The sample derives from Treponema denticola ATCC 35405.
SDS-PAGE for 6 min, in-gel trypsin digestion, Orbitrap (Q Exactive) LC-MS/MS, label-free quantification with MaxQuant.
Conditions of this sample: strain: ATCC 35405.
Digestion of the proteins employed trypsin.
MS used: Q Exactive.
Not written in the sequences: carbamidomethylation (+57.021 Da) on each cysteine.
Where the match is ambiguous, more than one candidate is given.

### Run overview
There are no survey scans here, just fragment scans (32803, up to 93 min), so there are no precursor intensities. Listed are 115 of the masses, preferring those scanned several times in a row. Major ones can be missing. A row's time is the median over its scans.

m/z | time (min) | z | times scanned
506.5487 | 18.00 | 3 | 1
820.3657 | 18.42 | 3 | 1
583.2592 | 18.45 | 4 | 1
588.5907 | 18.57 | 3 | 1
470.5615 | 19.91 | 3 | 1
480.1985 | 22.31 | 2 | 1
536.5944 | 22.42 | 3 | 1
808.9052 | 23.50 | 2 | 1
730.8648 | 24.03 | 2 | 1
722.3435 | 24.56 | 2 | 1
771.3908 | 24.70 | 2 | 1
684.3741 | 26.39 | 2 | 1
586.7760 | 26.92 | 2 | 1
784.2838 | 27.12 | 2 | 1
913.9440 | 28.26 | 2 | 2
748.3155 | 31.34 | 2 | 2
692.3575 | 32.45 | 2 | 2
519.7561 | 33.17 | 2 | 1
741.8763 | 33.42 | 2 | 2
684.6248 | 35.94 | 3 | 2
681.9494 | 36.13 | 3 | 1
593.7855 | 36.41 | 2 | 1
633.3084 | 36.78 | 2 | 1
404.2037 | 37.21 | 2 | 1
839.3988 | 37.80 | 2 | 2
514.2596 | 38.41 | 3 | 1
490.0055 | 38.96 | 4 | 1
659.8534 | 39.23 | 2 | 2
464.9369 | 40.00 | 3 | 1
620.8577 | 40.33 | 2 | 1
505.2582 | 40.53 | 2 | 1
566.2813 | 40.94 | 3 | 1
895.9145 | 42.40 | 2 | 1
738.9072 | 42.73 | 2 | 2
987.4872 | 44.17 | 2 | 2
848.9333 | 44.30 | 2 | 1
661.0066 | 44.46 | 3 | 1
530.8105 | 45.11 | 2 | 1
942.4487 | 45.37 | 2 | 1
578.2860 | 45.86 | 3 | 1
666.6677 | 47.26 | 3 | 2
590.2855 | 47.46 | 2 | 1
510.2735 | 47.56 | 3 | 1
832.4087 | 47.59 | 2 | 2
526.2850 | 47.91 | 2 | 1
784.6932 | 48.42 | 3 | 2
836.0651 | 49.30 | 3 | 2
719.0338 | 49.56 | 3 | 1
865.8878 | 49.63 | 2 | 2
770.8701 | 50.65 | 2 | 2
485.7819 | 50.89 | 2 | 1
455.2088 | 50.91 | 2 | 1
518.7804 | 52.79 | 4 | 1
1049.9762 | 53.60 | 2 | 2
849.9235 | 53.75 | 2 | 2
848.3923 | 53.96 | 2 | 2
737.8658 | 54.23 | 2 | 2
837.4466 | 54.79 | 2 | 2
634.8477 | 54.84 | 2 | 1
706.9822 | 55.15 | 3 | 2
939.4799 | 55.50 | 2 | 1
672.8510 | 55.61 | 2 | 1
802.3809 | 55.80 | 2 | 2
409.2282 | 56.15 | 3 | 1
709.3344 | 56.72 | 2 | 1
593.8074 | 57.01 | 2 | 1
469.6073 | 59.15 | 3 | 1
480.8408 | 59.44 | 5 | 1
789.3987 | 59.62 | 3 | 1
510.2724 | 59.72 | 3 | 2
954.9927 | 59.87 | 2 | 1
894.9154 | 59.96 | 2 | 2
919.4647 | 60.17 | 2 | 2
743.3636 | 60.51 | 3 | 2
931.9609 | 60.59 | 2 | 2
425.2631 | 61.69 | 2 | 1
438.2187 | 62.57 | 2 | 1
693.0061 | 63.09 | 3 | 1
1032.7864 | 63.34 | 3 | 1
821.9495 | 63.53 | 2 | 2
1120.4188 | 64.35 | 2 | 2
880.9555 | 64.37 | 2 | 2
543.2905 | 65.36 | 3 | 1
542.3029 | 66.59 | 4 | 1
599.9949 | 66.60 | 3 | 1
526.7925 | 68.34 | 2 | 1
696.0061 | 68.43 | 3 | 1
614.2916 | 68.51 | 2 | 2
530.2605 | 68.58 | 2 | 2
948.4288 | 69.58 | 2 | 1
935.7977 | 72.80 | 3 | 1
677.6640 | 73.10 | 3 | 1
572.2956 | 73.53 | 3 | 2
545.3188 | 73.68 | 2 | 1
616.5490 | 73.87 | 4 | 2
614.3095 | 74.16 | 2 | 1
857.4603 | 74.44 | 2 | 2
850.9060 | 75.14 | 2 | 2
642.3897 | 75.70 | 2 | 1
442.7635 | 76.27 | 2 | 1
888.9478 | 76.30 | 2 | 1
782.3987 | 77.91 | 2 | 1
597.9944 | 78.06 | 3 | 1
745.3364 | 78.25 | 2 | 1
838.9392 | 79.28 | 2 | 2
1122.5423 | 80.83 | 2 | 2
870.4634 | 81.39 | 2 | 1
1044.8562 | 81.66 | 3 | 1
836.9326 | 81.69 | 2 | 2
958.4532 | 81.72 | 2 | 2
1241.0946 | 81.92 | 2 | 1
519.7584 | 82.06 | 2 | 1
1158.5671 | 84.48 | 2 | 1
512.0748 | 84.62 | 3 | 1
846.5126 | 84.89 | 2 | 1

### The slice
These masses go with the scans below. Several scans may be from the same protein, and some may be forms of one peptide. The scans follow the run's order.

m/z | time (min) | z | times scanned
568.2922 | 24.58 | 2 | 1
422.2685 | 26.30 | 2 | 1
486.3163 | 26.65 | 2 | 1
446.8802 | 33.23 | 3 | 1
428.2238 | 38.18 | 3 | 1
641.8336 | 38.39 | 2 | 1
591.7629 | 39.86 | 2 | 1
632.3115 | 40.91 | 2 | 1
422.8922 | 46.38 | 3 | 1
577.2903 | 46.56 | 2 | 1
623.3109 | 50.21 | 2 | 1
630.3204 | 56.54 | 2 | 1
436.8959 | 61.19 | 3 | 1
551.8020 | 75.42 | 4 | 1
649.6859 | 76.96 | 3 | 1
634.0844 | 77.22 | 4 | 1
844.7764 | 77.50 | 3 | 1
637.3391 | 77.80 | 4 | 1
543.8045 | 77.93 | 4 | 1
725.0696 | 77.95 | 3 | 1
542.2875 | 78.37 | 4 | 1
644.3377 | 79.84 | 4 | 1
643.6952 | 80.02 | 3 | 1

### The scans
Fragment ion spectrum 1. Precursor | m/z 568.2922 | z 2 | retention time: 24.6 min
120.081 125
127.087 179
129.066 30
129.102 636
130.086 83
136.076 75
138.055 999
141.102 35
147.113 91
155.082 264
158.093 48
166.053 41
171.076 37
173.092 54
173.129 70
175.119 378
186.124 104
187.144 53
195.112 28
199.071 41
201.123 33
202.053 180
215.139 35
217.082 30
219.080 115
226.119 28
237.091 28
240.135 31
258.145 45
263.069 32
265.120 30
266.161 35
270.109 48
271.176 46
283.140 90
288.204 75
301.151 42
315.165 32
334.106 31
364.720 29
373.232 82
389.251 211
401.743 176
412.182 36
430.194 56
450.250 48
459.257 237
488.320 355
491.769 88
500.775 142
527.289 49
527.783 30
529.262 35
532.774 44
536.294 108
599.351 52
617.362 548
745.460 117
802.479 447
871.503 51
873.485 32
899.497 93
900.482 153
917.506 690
Proposed peptide: AM[Oxidation]N[Deamidated]GKEVTIR
Est. probability: 99%
Source protein: Pyruvate, phosphate dikinase (TDE_0844, Q73PF5)
Peaks accounted for:
155.082 b2-CH4SO
158.093 y1-NH3
173.129 internal VT-CO
175.119 y1
186.124 internal GK
187.144 internal TI-CO
201.123 internal VT
215.139 internal TI
219.080 b2
240.135 internal KE-H2O
258.145 internal KE
263.069 internal M[Oxidation]N[Deamidated]
270.109 b3-CH4SO
271.176 y2-NH3
288.204 y2
301.151 internal N[Deamidated]GK
315.165 internal GKE
334.106 b3
364.720 y6-NH3++
373.232 y6++
389.251 y3
401.743 y7++
430.194 internal N[Deamidated]GKE
450.250 y8-H2O++
459.257 y8++
488.320 y4
500.775 y9-CH4SO++
532.774 y9++
536.294 prec-CH4SO++
599.351 y5-H2O
617.362 y5
745.460 y6
802.479 y7
899.497 y8-H2O
900.482 y8-NH3
917.506 y8

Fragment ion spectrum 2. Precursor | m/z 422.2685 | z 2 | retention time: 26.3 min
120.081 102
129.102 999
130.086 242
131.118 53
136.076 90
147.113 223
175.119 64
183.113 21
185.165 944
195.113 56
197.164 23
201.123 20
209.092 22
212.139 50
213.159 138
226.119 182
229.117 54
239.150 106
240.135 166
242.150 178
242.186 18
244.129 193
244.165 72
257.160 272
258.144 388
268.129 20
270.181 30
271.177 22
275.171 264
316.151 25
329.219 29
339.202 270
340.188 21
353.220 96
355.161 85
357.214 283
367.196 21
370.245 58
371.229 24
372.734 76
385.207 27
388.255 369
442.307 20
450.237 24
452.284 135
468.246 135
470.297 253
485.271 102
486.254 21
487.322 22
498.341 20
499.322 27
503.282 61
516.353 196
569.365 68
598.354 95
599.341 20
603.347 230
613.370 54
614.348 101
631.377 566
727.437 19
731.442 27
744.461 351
Proposed peptide: VLDKLQK
Est. probability: 99%
Source protein: Pyruvate, phosphate dikinase (TDE_0844, Q73PF5)
Peaks accounted for:
129.102 y1-H2O
130.086 y1-NH3
147.113 y1
185.165 a2
201.123 internal LD-CO
213.159 b2
229.117 internal LD
242.150 internal LQ
242.186 internal KL
244.129 internal DK
257.160 y2-H2O
258.144 y2-NH3
275.171 y2
357.214 internal LDK
370.245 y3-H2O
371.229 y3-NH3
372.734 y6++
388.255 y3
470.297 internal LDKL
485.271 internal DKLQ
498.341 y4-H2O
499.322 y4-NH3
516.353 y4
569.365 b5
613.370 y5-H2O
614.348 y5-NH3
631.377 y5
727.437 y6-NH3
744.461 y6

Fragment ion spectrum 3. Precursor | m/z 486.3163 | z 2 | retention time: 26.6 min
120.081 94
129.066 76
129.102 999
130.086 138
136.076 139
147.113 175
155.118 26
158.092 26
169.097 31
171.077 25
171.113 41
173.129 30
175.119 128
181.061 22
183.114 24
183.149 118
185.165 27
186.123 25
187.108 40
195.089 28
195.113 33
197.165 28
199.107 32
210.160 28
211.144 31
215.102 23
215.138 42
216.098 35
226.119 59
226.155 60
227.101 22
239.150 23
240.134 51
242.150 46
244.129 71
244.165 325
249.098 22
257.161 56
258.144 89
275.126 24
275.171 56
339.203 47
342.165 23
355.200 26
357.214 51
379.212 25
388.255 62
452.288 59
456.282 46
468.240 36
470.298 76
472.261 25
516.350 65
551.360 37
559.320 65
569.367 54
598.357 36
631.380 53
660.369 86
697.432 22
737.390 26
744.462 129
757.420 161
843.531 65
Relative to scan 2, the neutral mass is about 128.10 Da heavier. Recurring here: scan 2's y1, y2, y3, y4, y5 and y6.
Proposed peptide: KVLDKLQK
Est. probability: 99%
Source protein: Pyruvate, phosphate dikinase (TDE_0844, Q73PF5)
Peaks accounted for:
129.102 y1-H2O
130.086 y1-NH3
147.113 y1
210.160 b2-H2O
211.144 b2-NH3
257.161 y2-H2O
258.144 y2-NH3
275.171 y2
357.214 internal LDK
388.255 y3
456.282 b4
470.298 internal LDKL
516.350 y4
631.380 y5
744.462 y6
843.531 y7

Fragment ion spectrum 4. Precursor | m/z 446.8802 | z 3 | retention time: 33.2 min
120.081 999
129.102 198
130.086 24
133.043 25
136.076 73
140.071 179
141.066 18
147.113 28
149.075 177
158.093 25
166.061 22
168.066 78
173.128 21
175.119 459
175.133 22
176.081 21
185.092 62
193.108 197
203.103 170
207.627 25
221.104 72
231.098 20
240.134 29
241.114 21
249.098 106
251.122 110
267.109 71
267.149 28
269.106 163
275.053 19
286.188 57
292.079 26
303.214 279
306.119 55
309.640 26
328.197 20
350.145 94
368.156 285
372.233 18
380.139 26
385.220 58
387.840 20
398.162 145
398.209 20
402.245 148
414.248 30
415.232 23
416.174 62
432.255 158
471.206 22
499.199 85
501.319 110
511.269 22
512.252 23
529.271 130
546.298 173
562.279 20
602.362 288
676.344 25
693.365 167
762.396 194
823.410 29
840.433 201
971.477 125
Proposed peptide: TEHMFFNEKR
Est. probability: 99%
Source protein: Pyruvate, phosphate dikinase (TDE_0844, Q73PF5)
Peaks accounted for:
120.081 Imm-F
158.093 y1-NH3
175.119 y1
203.103 a2
207.627 y3-H2O++
231.098 b2
241.114 internal HM-CO
249.098 internal EH-H2O
267.109 internal EH
269.106 internal HM
286.188 y2-NH3
303.214 y2
350.145 b3-H2O
368.156 b3
414.248 y3-H2O
415.232 y3-NH3
416.174 internal HMF
432.255 y3
499.199 b4
529.271 y4-NH3
546.298 y4
676.344 y5-NH3
693.365 y5
823.410 y6-NH3
840.433 y6
971.477 y7

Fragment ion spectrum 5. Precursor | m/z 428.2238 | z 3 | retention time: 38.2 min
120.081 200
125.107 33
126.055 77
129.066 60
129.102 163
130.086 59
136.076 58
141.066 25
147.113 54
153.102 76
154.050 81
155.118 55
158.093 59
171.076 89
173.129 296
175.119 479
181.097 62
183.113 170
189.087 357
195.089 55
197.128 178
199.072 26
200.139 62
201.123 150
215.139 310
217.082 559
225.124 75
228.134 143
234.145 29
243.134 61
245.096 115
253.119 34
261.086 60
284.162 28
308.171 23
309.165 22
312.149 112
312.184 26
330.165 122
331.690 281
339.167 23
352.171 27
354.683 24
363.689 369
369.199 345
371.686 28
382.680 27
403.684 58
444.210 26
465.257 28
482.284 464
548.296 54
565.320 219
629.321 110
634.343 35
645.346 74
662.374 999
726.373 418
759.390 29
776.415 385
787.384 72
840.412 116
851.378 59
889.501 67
Proposed peptide: LSEINPM[Oxidation]LGHR
Est. probability: 99%
Source protein: Pyruvate, phosphate dikinase (TDE_0844, Q73PF5)
Peaks accounted for:
158.093 y1-NH3
173.129 a2
175.119 y1
183.113 b2-H2O
201.123 b2
308.171 internal LGH
330.165 b3
331.690 y6-CH4SO++
352.171 y3-NH3
363.689 y6++
369.199 y3
444.210 internal SEIN
465.257 y4-NH3
482.284 y4
565.320 y5-CH4SO
629.321 y5
662.374 y6-CH4SO
726.373 y6
776.415 y7-CH4SO
840.412 y7
889.501 y8-CH4SO

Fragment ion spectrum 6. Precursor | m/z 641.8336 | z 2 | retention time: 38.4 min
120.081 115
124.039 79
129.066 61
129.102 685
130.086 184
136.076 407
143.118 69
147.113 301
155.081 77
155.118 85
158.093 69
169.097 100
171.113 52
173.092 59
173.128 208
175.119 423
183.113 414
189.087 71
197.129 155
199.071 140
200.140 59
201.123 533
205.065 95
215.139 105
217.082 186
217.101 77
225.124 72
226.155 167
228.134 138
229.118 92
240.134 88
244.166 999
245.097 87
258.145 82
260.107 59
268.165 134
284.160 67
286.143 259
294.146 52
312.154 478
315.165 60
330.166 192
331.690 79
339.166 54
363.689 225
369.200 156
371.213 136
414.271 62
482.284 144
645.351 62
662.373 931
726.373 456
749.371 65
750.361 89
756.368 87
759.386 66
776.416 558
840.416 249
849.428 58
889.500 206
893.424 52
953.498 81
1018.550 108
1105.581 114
The same neutral mass as scan 5, in a different charge state and at about the same time. The peaks in common include that scan's b2, b3, y1, y3, y4, y6, y6++ and y7.
Proposed peptide: LSEINPM[Oxidation]LGHR
Est. probability: 99%
Source protein: Pyruvate, phosphate dikinase (TDE_0844, Q73PF5)
Peaks accounted for:
158.093 y1-NH3
173.128 a2
175.119 y1
183.113 b2-H2O
201.123 b2
312.154 b3-H2O
315.165 y5++
330.166 b3
331.690 y6-CH4SO++
363.689 y6++
369.200 y3
482.284 y4
662.373 y6-CH4SO
726.373 y6
776.416 y7-CH4SO
840.416 y7
889.500 y8-CH4SO
953.498 y8
1018.550 y9-CH4SO
1105.581 y10-CH4SO

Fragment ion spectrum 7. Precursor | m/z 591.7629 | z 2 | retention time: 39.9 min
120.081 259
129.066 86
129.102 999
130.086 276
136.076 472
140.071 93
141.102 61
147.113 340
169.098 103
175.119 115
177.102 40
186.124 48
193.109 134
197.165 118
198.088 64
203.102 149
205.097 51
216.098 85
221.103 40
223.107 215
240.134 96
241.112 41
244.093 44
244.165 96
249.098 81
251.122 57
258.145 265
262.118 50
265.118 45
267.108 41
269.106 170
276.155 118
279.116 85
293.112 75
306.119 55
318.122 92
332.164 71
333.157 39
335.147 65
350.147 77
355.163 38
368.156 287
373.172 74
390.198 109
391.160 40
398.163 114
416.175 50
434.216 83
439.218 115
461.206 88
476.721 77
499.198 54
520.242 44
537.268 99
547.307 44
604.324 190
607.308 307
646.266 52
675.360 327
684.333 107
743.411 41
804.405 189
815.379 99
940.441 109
Relative to scan 4, the neutral mass is about 156.11 Da lighter. Recurring here: that scan's b3 and b4. Shifted by that mass: scan 4's y3 to 276.155 (y2 here), y4 to 390.198 (y3 here), y5 to 537.268 (y4 here), y6 to 684.333 (y5 here), y7 to 815.379 (y6 here).
Proposed peptide: TEHMFFNEK
Est. probability: 90%
Source protein: Pyruvate, phosphate dikinase (TDE_0844, Q73PF5)
Peaks accounted for:
120.081 Imm-F
129.102 y1-H2O
130.086 y1-NH3
147.113 y1
203.102 a2
258.145 y2-H2O
276.155 y2
350.147 b3-H2O
368.156 b3
373.172 y3-NH3
390.198 y3
391.160 internal FNE
416.175 internal HMF
476.721 y7++
499.198 b4
520.242 y4-NH3
537.268 y4
646.266 b5
684.333 y5
815.379 y6
Likely also present: KIGFEPAYEK (2+), giving y3 439.218, y5 607.308, b7 743.411, y8 940.441

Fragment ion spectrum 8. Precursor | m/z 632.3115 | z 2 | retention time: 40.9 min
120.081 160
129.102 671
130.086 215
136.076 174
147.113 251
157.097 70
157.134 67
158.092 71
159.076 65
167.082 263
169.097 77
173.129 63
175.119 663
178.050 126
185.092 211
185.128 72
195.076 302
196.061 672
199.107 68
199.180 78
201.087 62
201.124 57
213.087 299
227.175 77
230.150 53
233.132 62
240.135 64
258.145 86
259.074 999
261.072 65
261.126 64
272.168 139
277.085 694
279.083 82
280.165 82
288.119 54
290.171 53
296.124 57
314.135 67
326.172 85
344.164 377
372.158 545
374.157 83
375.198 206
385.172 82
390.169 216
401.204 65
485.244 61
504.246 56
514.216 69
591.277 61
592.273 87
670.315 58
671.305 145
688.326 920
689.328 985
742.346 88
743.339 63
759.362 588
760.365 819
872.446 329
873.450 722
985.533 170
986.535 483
Proposed peptide: EM[Oxidation]ILAPSEAER selected as M+2
Est. probability: 99%
Source protein: Pyruvate, phosphate dikinase (TDE_0844, Q73PF5)
Peaks accounted for:
158.092 y1-NH3
175.119 y1
213.087 b2-CH4SO
259.074 b2-H2O
277.085 b2
288.119 internal SEA
296.124 internal PSE-H2O
314.135 internal PSE
326.172 b3-CH4SO
372.158 b3-H2O
375.198 y3
385.172 internal APSE
390.169 b3
485.244 b4-H2O
504.246 y4
514.216 internal PSEAE
591.277 y5
670.315 y6-H2O
671.305 y6-NH3
688.326 y6
689.328 y6 M+1
759.362 y7
760.365 y7 M+1
872.446 y8
873.450 y8 M+1
985.533 y9
986.535 y9 M+1

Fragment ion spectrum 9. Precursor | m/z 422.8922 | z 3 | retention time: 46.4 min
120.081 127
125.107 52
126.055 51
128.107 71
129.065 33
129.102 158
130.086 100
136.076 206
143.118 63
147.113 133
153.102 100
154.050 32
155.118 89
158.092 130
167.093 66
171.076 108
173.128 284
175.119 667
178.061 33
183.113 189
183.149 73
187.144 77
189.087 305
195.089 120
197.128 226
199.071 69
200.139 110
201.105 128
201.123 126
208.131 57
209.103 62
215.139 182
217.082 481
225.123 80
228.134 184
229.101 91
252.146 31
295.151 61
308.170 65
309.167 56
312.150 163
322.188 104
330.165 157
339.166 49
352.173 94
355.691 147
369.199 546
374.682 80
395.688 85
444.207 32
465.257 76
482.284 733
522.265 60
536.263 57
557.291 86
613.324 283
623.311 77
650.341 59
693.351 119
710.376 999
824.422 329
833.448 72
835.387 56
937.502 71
Relative to scan 5, the neutral mass is about 15.99 Da lighter. Recurring here: scan 5's b2, b3, y1, y3 and y4. Shifted by that mass, divided by the ion's charge: that scan's y5 to 613.324, y6 to 710.376, y6++ to 355.691, y7 to 824.422.
Proposed peptide: LSEINPMLGHR
Est. probability: 99%
Source protein: Pyruvate, phosphate dikinase (TDE_0844, Q73PF5)
Peaks accounted for:
158.092 y1-NH3
167.093 internal GH-CO
173.128 a2
175.119 y1
183.113 b2-H2O
189.087 internal SE-CO
195.089 internal GH
199.071 internal SE-H2O
200.139 internal IN-CO
201.105 internal PM-CO
201.123 b2
217.082 internal SE
228.134 internal IN
229.101 internal PM
295.151 y2-NH3
308.170 internal LGH
330.165 b3
352.173 y3-NH3
355.691 y6++
369.199 y3
444.207 internal SEIN
465.257 y4-NH3
482.284 y4
536.263 internal PMLGH
557.291 b5
613.324 y5
693.351 y6-NH3
710.376 y6
824.422 y7
937.502 y8

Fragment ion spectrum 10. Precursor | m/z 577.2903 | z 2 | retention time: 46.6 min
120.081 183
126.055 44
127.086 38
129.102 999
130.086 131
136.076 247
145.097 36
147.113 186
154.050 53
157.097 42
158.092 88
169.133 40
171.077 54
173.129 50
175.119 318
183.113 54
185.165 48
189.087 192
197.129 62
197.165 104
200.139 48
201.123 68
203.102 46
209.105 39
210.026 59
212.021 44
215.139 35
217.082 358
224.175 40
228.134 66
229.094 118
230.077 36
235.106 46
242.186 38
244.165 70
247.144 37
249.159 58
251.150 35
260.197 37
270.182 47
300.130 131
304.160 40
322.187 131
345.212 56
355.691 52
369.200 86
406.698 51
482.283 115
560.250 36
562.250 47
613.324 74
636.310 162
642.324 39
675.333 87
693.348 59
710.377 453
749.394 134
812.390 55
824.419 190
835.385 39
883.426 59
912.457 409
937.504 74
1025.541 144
Against scan 9, the neutral mass is about 113.09 Da lighter. The peaks in common include scan 9's y1, y3, y4, y5, y6, y6++, y7 and y8. Moved by the same mass: scan 9's b3 to 217.082 (b2 here).
Proposed peptide: SEINPMLGHR
Est. probability: 99%
Source protein: Pyruvate, phosphate dikinase (TDE_0844, Q73PF5)
Peaks accounted for:
158.092 y1-NH3
175.119 y1
189.087 a2
217.082 b2
355.691 y6++
369.200 y3
482.283 y4
613.324 y5
693.348 y6-NH3
710.377 y6
824.419 y7
937.504 y8

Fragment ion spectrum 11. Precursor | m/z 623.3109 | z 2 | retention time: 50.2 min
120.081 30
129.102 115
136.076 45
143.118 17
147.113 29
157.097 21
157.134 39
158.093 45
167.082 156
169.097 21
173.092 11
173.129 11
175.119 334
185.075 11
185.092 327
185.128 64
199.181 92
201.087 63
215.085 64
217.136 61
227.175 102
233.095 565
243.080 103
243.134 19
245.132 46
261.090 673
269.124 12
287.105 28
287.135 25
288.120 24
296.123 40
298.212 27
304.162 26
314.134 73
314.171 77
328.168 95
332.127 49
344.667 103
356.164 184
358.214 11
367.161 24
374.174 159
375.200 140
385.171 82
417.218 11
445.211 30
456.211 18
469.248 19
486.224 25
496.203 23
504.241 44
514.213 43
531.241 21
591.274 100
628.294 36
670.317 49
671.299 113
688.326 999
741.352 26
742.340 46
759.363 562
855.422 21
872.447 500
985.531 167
Proposed peptide: EMILAPSEAER
Est. probability: 99%
Source protein: Pyruvate, phosphate dikinase (TDE_0844, Q73PF5)
Peaks accounted for:
157.097 internal PS-CO
157.134 internal LA-CO
158.093 y1-NH3
167.082 internal PS-H2O
169.097 internal AP
173.092 internal EA-CO
175.119 y1
185.092 internal PS
185.128 internal LA
199.181 internal IL-CO
201.087 internal EA
217.136 internal MI-CO
227.175 internal IL
233.095 a2
243.080 b2-H2O
245.132 internal MI
261.090 b2
287.135 y2-NH3
288.120 internal SEA
296.123 internal PSE-H2O
298.212 internal ILA
304.162 y2
314.134 internal PSE
344.667 y6++
356.164 b3-H2O
358.214 internal MIL
374.174 b3
375.200 y3
385.171 internal APSE
469.248 b4-H2O
504.241 y4
514.213 internal PSEAE
591.274 y5
670.317 y6-H2O
671.299 y6-NH3
688.326 y6
741.352 y7-H2O
742.340 y7-NH3
759.363 y7
855.422 y8-NH3
872.447 y8
985.531 y9

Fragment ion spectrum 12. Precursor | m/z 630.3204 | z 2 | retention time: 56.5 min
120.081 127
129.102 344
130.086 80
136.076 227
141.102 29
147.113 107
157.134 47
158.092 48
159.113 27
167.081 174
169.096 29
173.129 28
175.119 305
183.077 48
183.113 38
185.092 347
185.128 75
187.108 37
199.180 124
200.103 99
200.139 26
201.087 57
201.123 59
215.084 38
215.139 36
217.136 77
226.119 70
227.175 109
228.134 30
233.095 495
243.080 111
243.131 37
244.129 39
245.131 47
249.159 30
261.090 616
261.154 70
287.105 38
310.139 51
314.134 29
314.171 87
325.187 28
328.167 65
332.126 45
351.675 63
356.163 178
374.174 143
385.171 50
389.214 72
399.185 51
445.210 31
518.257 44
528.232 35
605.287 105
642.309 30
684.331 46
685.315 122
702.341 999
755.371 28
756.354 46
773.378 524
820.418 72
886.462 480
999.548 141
Compared with scan 11, this peptide measures about 14.02 Da heavier. The peaks in common include scan 11's b2, b3 and y1. Moved by the same mass, divided by the ion's charge: scan 11's y3 to 389.214, y4 to 518.257, y5 to 605.287, y6 to 702.341, y6++ to 351.675.
Proposed peptide: EMILAPSEAE[Methyl]R
Est. probability: 85%
Source protein: Pyruvate, phosphate dikinase (TDE_0844, Q73PF5)
Peaks accounted for:
141.102 internal AP-CO
157.134 internal LA-CO
158.092 y1-NH3
167.081 internal PS-H2O
169.096 internal AP
175.119 y1
183.077 internal EA-H2O
185.092 internal PS
185.128 internal LA
199.180 internal IL-CO
201.087 internal EA
217.136 internal MI-CO
227.175 internal IL
233.095 a2
243.080 b2-H2O
245.131 internal MI
261.090 b2
314.134 internal PSE
351.675 y6++
356.163 b3-H2O
374.174 b3
385.171 internal APSE
389.214 y3
518.257 y4
528.232 internal PSEAE[Methyl]
605.287 y5
684.331 y6-H2O
685.315 y6-NH3
702.341 y6
755.371 y7-H2O
756.354 y7-NH3
773.378 y7
886.462 y8
999.548 y9

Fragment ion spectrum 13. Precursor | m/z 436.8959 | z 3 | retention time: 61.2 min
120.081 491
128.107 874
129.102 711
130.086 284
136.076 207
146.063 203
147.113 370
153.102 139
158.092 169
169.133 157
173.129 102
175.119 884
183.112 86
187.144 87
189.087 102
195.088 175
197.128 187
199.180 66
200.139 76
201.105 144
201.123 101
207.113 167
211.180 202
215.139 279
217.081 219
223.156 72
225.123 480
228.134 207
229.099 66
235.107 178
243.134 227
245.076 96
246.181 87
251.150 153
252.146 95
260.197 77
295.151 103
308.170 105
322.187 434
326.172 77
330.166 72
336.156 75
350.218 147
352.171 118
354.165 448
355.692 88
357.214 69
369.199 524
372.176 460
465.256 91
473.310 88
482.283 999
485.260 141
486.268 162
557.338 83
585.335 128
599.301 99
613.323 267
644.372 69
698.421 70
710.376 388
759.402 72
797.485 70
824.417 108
Compared with scan 9, this peptide measures about 42.01 Da heavier. Shared peaks include scan 9's y1, y3, y4, y5, y6, y6++ and y7. Moved by the same mass: scan 9's b2 to 243.134, b3 to 372.176, b5 to 599.301.
Proposed peptide: [Acetyl]-LSEINPMLGHR
Est. probability: 90%
Source protein: Pyruvate, phosphate dikinase (TDE_0844, Q73PF5)
Peaks accounted for:
128.107 a1
158.092 y1-NH3
175.119 y1
189.087 internal SE-CO
195.088 internal GH
200.139 internal IN-CO
201.105 internal PM-CO
215.139 a2
217.081 internal SE
225.123 b2-H2O
228.134 internal IN
229.099 internal PM
243.134 b2
295.151 y2-NH3
308.170 internal LGH
330.166 internal SEI
352.171 y3-NH3
354.165 b3-H2O
355.692 y6++
369.199 y3
372.176 b3
465.256 y4-NH3
482.283 y4
485.260 b4
599.301 b5
613.323 y5
710.376 y6
824.417 y7

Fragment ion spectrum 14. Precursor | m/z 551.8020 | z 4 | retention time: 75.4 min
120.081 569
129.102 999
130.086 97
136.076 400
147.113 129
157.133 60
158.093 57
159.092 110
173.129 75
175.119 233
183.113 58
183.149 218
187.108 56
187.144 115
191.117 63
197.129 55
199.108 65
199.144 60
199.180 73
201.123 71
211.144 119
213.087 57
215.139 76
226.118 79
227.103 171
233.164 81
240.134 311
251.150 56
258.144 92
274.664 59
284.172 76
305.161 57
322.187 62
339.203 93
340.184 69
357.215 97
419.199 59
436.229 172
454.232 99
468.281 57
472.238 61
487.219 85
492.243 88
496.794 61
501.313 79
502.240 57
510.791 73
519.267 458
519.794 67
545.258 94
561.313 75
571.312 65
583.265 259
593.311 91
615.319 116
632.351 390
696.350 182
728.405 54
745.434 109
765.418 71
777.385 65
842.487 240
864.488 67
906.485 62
Proposed peptide: EKVDVKPEIM[Oxidation]IPLIM[Oxidation]NFR
Est. probability: 99%
Source protein: Pyruvate, phosphate dikinase (TDE_0844, Q73PF5)
Peaks accounted for:
120.081 Imm-F
158.093 y1-NH3
175.119 y1
240.134 b2-H2O
258.144 b2
305.161 y2-NH3
322.187 y2
339.203 b3-H2O
340.184 b3-NH3
357.215 b3
419.199 y3-NH3
436.229 y3
454.232 b4-H2O
468.281 internal KPEI
472.238 b4
487.219 internal PEIM[Oxidation]
510.791 b9-H2O++
519.267 y4-CH4SO
519.794 b9++
571.312 b5
583.265 y4
593.311 b10++
632.351 y5-CH4SO
696.350 y5
745.434 y6-CH4SO
842.487 y7-CH4SO
906.485 y7

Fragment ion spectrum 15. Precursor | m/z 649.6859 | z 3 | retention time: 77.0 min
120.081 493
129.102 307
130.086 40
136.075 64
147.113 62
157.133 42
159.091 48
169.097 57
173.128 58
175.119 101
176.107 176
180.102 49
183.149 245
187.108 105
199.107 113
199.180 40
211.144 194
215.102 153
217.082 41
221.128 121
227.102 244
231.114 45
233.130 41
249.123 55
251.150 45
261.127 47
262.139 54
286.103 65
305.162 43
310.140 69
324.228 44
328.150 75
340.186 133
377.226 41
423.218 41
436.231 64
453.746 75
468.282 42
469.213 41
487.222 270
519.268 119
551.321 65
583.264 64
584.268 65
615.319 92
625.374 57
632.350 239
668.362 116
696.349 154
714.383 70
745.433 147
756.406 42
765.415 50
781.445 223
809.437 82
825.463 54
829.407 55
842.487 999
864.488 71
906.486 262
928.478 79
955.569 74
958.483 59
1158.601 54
Relative to scan 14, the neutral mass is about 257.14 Da lighter. Recurring here: that scan's y1, y3, y4, y5 and y7.
Proposed peptide: VDVKPEIM[Oxidation]IPLIM[Oxidation]NFR
Est. probability: 99%
Source protein: Pyruvate, phosphate dikinase (TDE_0844, Q73PF5)
Peaks accounted for:
120.081 Imm-F
175.119 y1
187.108 a2
215.102 b2
305.162 y2-NH3
324.228 internal IPL
340.186 internal PEI
436.231 y3
453.746 y7++
468.282 internal KPEI
487.222 internal PEIM[Oxidation]
519.268 y4-CH4SO
583.264 y4
632.350 y5-CH4SO
668.362 b6
696.349 y5
745.433 y6-CH4SO
756.406 b13++
781.445 b7
809.437 y6
842.487 y7-CH4SO
906.486 y7
928.478 b8
955.569 y8-CH4SO

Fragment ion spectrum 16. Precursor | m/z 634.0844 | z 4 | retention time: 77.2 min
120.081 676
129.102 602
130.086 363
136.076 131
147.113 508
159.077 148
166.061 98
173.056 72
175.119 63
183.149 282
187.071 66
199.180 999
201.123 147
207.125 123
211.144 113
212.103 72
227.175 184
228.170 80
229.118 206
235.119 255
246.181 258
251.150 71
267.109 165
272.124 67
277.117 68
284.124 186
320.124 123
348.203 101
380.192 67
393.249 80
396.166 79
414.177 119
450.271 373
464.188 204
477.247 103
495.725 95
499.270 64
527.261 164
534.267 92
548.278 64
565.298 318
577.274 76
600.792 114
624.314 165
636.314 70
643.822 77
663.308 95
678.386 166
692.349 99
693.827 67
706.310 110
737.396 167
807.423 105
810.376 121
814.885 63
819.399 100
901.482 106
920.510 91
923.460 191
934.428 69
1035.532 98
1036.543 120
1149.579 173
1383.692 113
Proposed peptide: LLDAPLHEFLPHNDLELDGFVK selected as M+1
Est. probability: 99%
Source protein: Pyruvate, phosphate dikinase (TDE_0844, Q73PF5)
Peaks accounted for:
120.081 Imm-F
129.102 y1-H2O
130.086 y1-NH3
147.113 y1
159.077 internal DA-CO
173.056 internal DG
183.149 internal PL-CO
187.071 internal DA
199.180 a2
201.123 internal LD-CO
207.125 internal PH-CO
211.144 internal PL
227.175 b2
228.170 y2-H2O
229.118 internal LD
235.119 internal PH
246.181 y2
251.150 internal LH
267.109 internal HE
277.117 internal EF
284.124 internal DAP
320.124 internal DGF
348.203 internal PLH
380.192 internal LHE
393.249 y3
396.166 internal HEF-H2O
414.177 internal HEF
450.271 y4
464.188 internal PHND
477.247 internal PLHE
527.261 internal LHEF
565.298 y5
577.274 internal PHNDL
624.314 internal PLHEF
643.822 y11++
678.386 y6
692.349 y12++
737.396 internal PLHEFL
807.423 y7
920.510 y8
1035.532 y9
1036.543 b9
1149.579 y10
1383.692 y12

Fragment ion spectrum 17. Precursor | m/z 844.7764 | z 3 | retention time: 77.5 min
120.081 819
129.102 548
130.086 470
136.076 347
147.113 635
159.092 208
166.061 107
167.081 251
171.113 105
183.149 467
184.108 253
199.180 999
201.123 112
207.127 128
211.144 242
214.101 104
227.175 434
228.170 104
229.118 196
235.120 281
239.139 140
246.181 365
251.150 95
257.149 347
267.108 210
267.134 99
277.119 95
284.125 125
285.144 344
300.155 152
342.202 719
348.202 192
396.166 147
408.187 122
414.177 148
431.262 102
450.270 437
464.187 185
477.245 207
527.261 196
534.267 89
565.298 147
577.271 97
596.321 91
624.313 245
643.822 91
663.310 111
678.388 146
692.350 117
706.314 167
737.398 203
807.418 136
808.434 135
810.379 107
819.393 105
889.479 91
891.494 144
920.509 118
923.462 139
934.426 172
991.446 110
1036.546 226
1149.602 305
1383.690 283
Proposed peptide: LLDAPLHEFLPHNDLELDGFVK
Est. probability: 99%
Source protein: Pyruvate, phosphate dikinase (TDE_0844, Q73PF5)
Peaks accounted for:
120.081 Imm-F
129.102 y1-H2O
130.086 y1-NH3
147.113 y1
183.149 internal PL-CO
199.180 a2
201.123 internal LD-CO
211.144 internal PL
227.175 b2
228.170 y2-H2O
229.118 internal LD
235.120 internal PH
246.181 y2
251.150 internal LH
267.108 internal HE
277.119 internal EF
284.125 internal DAP
300.155 internal LDA
342.202 b3
348.202 internal PLH
396.166 internal HEF-H2O
414.177 internal HEF
450.270 y4
464.187 internal PHND
477.245 internal PLHE
527.261 internal LHEF
565.298 y5
577.271 internal PHNDL
624.313 internal PLHEF
643.822 y11++
678.388 y6
692.350 y12++
706.314 internal PHNDLE
737.398 internal PLHEFL
807.418 y7
889.479 b8
920.509 y8
1036.546 b9
1383.690 y12

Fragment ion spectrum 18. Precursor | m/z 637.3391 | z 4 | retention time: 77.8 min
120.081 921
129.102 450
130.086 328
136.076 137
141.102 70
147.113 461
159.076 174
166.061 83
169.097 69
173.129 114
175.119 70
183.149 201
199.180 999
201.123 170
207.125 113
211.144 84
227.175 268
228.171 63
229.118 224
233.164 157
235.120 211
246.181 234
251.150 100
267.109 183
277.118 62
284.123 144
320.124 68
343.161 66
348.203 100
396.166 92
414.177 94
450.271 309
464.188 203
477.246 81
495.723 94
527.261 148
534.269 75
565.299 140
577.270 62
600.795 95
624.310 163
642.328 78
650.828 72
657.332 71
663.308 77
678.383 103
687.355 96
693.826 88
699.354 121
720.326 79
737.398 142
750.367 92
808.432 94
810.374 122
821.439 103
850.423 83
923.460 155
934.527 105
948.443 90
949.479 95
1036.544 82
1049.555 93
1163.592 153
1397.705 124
Relative to scan 17, the neutral mass is about 14.02 Da heavier. Recurring here: that scan's b2, b9, y1, y2, y4, y5 and y6. Shifted by that mass, divided by the ion's charge: scan 17's y7 to 821.439, y8 to 934.527, y11++ to 650.828, y12 to 1397.705, y12++ to 699.354.
Proposed peptide: LLDAPLHEFLPHNDLE[Methyl]LDGFVK
Est. probability: 90%
Source protein: Pyruvate, phosphate dikinase (TDE_0844, Q73PF5)
Peaks accounted for:
120.081 Imm-F
129.102 y1-H2O
130.086 y1-NH3
141.102 internal AP-CO
147.113 y1
169.097 internal AP
183.149 internal PL-CO
199.180 a2
201.123 internal LD-CO
207.125 internal PH-CO
211.144 internal PL
227.175 b2
228.171 y2-H2O
229.118 internal LD
235.120 internal PH
246.181 y2
251.150 internal LH
267.109 internal HE
277.118 internal EF
284.123 internal DAP
320.124 internal DGF
343.161 internal NDL
348.203 internal PLH
396.166 internal HEF-H2O
414.177 internal HEF
450.271 y4
464.188 internal PHND
477.246 internal PLHE
527.261 internal LHEF
565.299 y5
577.270 internal PHNDL
624.310 internal PLHEF
650.828 y11++
678.383 y6
699.354 y12++
720.326 internal PHNDLE[Methyl]
737.398 internal PLHEFL
821.439 y7
934.527 y8
1036.544 b9
1049.555 y9
1163.592 y10
1397.705 y12

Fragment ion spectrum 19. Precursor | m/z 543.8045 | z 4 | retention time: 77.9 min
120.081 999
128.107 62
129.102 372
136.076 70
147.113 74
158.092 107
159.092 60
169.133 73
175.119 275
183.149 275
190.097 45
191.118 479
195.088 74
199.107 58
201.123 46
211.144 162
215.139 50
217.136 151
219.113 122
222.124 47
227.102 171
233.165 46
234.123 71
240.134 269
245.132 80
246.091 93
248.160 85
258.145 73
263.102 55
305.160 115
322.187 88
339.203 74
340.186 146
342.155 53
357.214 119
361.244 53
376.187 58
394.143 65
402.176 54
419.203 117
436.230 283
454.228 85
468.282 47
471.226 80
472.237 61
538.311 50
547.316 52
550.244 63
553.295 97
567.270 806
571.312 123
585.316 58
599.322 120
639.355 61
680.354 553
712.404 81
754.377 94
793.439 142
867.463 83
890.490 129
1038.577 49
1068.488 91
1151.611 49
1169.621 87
Against scan 14, the neutral mass is about 31.99 Da lighter. The peaks in common include that scan's b2, b3, b4, b5, y1, y2 and y3.
Proposed peptide: EKVDVKPEIMIPLIMNFR
Est. probability: 99%
Source protein: Pyruvate, phosphate dikinase (TDE_0844, Q73PF5)
Peaks accounted for:
120.081 Imm-F
158.092 y1-NH3
175.119 y1
183.149 internal IP-CO
199.107 internal PE-CO
211.144 internal IP
217.136 internal IM-CO
227.102 internal PE
240.134 b2-H2O
245.132 internal IM
246.091 internal MN
258.145 b2
305.160 y2-NH3
322.187 y2
339.203 b3-H2O
340.186 b3-NH3
357.214 b3
419.203 y3-NH3
436.230 y3
454.228 b4-H2O
468.282 internal KPEI
471.226 internal PEIM
472.237 b4
550.244 y4-NH3
553.295 b5-H2O
567.270 y4
571.312 b5
585.316 b10++
680.354 y5
793.439 y6
890.490 y7
1038.577 b9
1151.611 b10-H2O
1169.621 b10
Likely also present: AFIDFMLTK (2+), giving y1 147.113, b2 219.113, y2 248.160, y3 361.244, y5 639.355, y6 754.377, y7 867.463

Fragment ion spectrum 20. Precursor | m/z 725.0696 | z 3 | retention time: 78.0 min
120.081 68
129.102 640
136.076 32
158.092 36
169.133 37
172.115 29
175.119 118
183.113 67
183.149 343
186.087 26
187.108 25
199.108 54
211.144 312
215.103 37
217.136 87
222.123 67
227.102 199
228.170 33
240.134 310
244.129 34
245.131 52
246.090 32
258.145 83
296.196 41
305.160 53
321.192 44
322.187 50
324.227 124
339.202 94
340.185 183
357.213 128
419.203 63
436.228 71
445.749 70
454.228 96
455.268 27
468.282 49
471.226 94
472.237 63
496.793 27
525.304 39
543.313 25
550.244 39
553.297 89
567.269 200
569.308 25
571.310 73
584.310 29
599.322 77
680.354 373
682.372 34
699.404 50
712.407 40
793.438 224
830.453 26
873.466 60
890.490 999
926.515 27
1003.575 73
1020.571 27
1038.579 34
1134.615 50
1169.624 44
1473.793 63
Proposed peptide: EKVDVKPEIMIPLIMNFR selected as M+1
Est. probability: 99%
Source protein: Pyruvate, phosphate dikinase (TDE_0844, Q73PF5)
Peaks accounted for:
120.081 Imm-F
158.092 y1-NH3
175.119 y1
183.149 internal IP-CO
187.108 internal VD-CO
199.108 internal PE-CO
211.144 internal IP
215.103 internal VD
217.136 internal IM-CO
227.102 internal PE
228.170 internal KV
240.134 b2-H2O
245.131 internal IM
246.090 internal MN
258.145 b2
305.160 y2-NH3
322.187 y2
324.227 internal IPL
339.202 b3-H2O
340.185 b3-NH3
357.213 b3
419.203 y3-NH3
436.228 y3
445.749 y7++
454.228 b4-H2O
455.268 internal IMIP
468.282 internal KPEI
471.226 internal PEIM
472.237 b4
543.313 a5
550.244 y4-NH3
553.297 b5-H2O
567.269 y4
569.308 internal PLIMN
571.310 b5
584.310 internal PEIMI
680.354 y5
682.372 b6-NH3
699.404 b6
793.438 y6
873.466 y7-NH3
890.490 y7
1003.575 y8
1020.571 b9-H2O
1038.579 b9
1134.615 y9
1169.624 b10
1473.793 y12

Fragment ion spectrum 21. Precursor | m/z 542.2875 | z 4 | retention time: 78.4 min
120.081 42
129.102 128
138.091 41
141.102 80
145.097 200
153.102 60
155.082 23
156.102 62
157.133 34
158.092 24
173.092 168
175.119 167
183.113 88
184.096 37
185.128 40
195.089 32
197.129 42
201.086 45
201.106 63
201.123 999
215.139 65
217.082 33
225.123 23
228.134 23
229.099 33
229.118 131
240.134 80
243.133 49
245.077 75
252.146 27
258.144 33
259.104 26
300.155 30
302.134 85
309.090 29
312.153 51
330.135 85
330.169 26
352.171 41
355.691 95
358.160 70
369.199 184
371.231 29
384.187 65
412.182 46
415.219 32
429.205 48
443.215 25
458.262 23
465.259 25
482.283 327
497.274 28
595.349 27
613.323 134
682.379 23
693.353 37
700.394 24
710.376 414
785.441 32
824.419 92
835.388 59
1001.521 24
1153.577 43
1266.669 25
Relative to scan 9, this peptide measures about 899.47 Da heavier. Shared peaks include scan 9's y1, y3, y4, y5, y6, y6++ and y7.
Proposed peptide: DLTAEIEKLSEINPMLGHR
Est. probability: 99%
Source protein: Pyruvate, phosphate dikinase (TDE_0844, Q73PF5)
Peaks accounted for:
145.097 internal TA-CO
155.082 internal TA-H2O
158.092 y1-NH3
173.092 internal TA
175.119 y1
195.089 internal GH
197.129 internal LT-H2O
201.086 internal AE
201.106 internal PM-CO
201.123 a2
215.139 internal LT
217.082 internal SE
225.123 internal EI-H2O
228.134 internal IN
229.099 internal PM
229.118 b2
240.134 internal EK-H2O
243.133 internal EI
258.144 internal EK
302.134 internal TAE
312.153 b3-H2O
330.169 b3
352.171 y3-NH3
355.691 y6++
369.199 y3
371.231 internal IEK
415.219 internal LTAE
443.215 internal AEIE
458.262 internal EKLS
465.259 y4-NH3
482.283 y4
613.323 y5
693.353 y6-NH3
710.376 y6
824.419 y7
1153.577 y10
1266.669 y11

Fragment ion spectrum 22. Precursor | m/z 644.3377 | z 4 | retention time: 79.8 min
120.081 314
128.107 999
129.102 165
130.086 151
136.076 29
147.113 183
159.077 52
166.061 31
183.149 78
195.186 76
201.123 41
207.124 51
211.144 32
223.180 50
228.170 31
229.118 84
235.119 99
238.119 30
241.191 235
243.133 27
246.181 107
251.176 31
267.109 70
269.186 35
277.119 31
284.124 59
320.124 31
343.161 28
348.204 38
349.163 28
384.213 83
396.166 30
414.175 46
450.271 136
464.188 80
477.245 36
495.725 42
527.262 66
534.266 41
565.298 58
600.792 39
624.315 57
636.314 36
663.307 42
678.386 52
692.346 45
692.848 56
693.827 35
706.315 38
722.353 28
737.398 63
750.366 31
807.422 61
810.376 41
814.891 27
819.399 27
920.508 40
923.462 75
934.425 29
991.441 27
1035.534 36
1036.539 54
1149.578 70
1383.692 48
Relative to scan 17, this peptide measures about 42.01 Da heavier. Shared peaks include that scan's y2, y4, y5, y6, y7, y8, y12 and y12++. Shifted by that mass: scan 17's b2 to 269.186, b3 to 384.213.
Proposed peptide: [Acetyl]-LLDAPLHEFLPHNDLELDGFVK
Est. probability: 90%
Source protein: Pyruvate, phosphate dikinase (TDE_0844, Q73PF5)
Peaks accounted for:
120.081 Imm-F
128.107 a1
129.102 y1-H2O
130.086 y1-NH3
147.113 y1
183.149 internal PL-CO
201.123 internal LD-CO
207.124 internal PH-CO
211.144 internal PL
228.170 y2-H2O
229.118 internal LD
235.119 internal PH
241.191 a2
243.133 internal LE
246.181 y2
251.176 b2-H2O
267.109 internal HE
269.186 b2
277.119 internal EF
284.124 internal DAP
320.124 internal DGF
343.161 internal NDL
348.204 internal PLH
349.163 internal PHN
384.213 b3
396.166 internal HEF-H2O
414.175 internal HEF
450.271 y4
464.188 internal PHND
477.245 internal PLHE
527.262 internal LHEF
565.298 y5
624.315 internal PLHEF
678.386 y6
692.346 y12++
692.848 y12++ M+1
706.315 internal PHNDLE
737.398 internal PLHEFL
807.422 y7
819.399 b14-NH3++
920.508 y8
1035.534 y9
1149.578 y10
1383.692 y12

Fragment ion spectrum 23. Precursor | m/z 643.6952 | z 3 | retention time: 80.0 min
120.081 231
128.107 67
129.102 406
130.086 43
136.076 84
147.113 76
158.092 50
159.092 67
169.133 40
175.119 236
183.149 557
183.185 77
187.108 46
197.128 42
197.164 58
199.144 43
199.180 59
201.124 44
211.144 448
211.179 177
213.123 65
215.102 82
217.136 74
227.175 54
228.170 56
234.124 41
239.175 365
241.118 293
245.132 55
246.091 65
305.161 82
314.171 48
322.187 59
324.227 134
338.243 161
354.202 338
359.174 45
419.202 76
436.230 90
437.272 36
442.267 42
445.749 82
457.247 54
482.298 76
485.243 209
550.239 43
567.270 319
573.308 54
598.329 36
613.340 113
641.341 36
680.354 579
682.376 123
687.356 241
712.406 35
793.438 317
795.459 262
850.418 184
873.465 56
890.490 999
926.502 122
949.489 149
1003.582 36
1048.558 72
Relative to scan 15, this peptide measures about 17.97 Da lighter. Recurring here: scan 15's b2, y1 and y3.
Proposed peptide: VDVKPE[Methyl]IMIPLIMNFR
Est. probability: 85%
Source protein: Pyruvate, phosphate dikinase (TDE_0844, Q73PF5)
Peaks accounted for:
120.081 Imm-F
158.092 y1-NH3
175.119 y1
183.149 internal IP-CO
187.108 a2
199.180 internal LI-CO
211.144 internal IP
213.123 b4-NH3++
215.102 b2
217.136 internal IM-CO
227.175 internal LI
228.170 internal VK
241.118 internal PE[Methyl]
245.132 internal IM
246.091 internal MN
305.161 y2-NH3
314.171 b3
322.187 y2
324.227 internal IPL
354.202 internal PE[Methyl]I
359.174 internal IMN
419.202 y3-NH3
436.230 y3
442.267 b4
445.749 y7++
482.298 internal KPE[Methyl]I
485.243 internal PE[Methyl]IM
550.239 y4-NH3
567.270 y4
598.329 internal PE[Methyl]IMI
680.354 y5
682.376 b6
793.438 y6
795.459 b7
873.465 y7-NH3
890.490 y7
926.502 b8
1003.582 y8

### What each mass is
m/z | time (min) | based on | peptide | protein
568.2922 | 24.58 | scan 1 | AM[Oxidation]N[Deamidated]GKEVTIR | Pyruvate, phosphate dikinase (Q73PF5)
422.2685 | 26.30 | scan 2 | VLDKLQK | Pyruvate, phosphate dikinase (Q73PF5)
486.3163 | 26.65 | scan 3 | KVLDKLQK | Pyruvate, phosphate dikinase (Q73PF5)
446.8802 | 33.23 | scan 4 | TEHMFFNEKR | Pyruvate, phosphate dikinase (Q73PF5)
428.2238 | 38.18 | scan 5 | LSEINPM[Oxidation]LGHR | Pyruvate, phosphate dikinase (Q73PF5)
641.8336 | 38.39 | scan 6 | LSEINPM[Oxidation]LGHR | Pyruvate, phosphate dikinase (Q73PF5)
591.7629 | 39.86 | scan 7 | TEHMFFNEK | Pyruvate, phosphate dikinase (Q73PF5)
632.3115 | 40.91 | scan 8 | EM[Oxidation]ILAPSEAER selected as M+2 | Pyruvate, phosphate dikinase (Q73PF5)
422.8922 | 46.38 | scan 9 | LSEINPMLGHR | Pyruvate, phosphate dikinase (Q73PF5)
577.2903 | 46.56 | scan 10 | SEINPMLGHR | Pyruvate, phosphate dikinase (Q73PF5)
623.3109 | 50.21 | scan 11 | EMILAPSEAER | Pyruvate, phosphate dikinase (Q73PF5)
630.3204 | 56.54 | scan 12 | EMILAPSEAE[Methyl]R | Pyruvate, phosphate dikinase (Q73PF5)
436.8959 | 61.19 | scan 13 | [Acetyl]-LSEINPMLGHR | Pyruvate, phosphate dikinase (Q73PF5)
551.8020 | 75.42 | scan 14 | EKVDVKPEIM[Oxidation]IPLIM[Oxidation]NFR | Pyruvate, phosphate dikinase (Q73PF5)
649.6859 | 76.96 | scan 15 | VDVKPEIM[Oxidation]IPLIM[Oxidation]NFR | Pyruvate, phosphate dikinase (Q73PF5)
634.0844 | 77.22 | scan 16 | LLDAPLHEFLPHNDLELDGFVK selected as M+1 | Pyruvate, phosphate dikinase (Q73PF5)
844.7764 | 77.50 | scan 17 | LLDAPLHEFLPHNDLELDGFVK | Pyruvate, phosphate dikinase (Q73PF5)
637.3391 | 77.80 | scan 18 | LLDAPLHEFLPHNDLE[Methyl]LDGFVK | Pyruvate, phosphate dikinase (Q73PF5)
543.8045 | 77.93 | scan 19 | EKVDVKPEIMIPLIMNFR | Pyruvate, phosphate dikinase (Q73PF5)
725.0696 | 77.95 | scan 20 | EKVDVKPEIMIPLIMNFR selected as M+1 | Pyruvate, phosphate dikinase (Q73PF5)
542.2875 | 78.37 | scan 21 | DLTAEIEKLSEINPMLGHR | Pyruvate, phosphate dikinase (Q73PF5)
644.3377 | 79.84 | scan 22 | [Acetyl]-LLDAPLHEFLPHNDLELDGFVK | Pyruvate, phosphate dikinase (Q73PF5)
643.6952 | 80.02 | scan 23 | VDVKPE[Methyl]IMIPLIMNFR | Pyruvate, phosphate dikinase (Q73PF5)

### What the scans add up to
- Scans 1, 2, 3, 4, 5, 6, 7, 8, 9, 10, 11, 12, 13, 14, 15, 16, 17, 18, 19, 20, 21, 22 and 23: 12 peptides of Pyruvate, phosphate dikinase (TDE_0844, Q73PF5). These scans cover residues 551-560, 566-576, 578-585, 597-628, 641-659 and 688-705 of its 935 residues.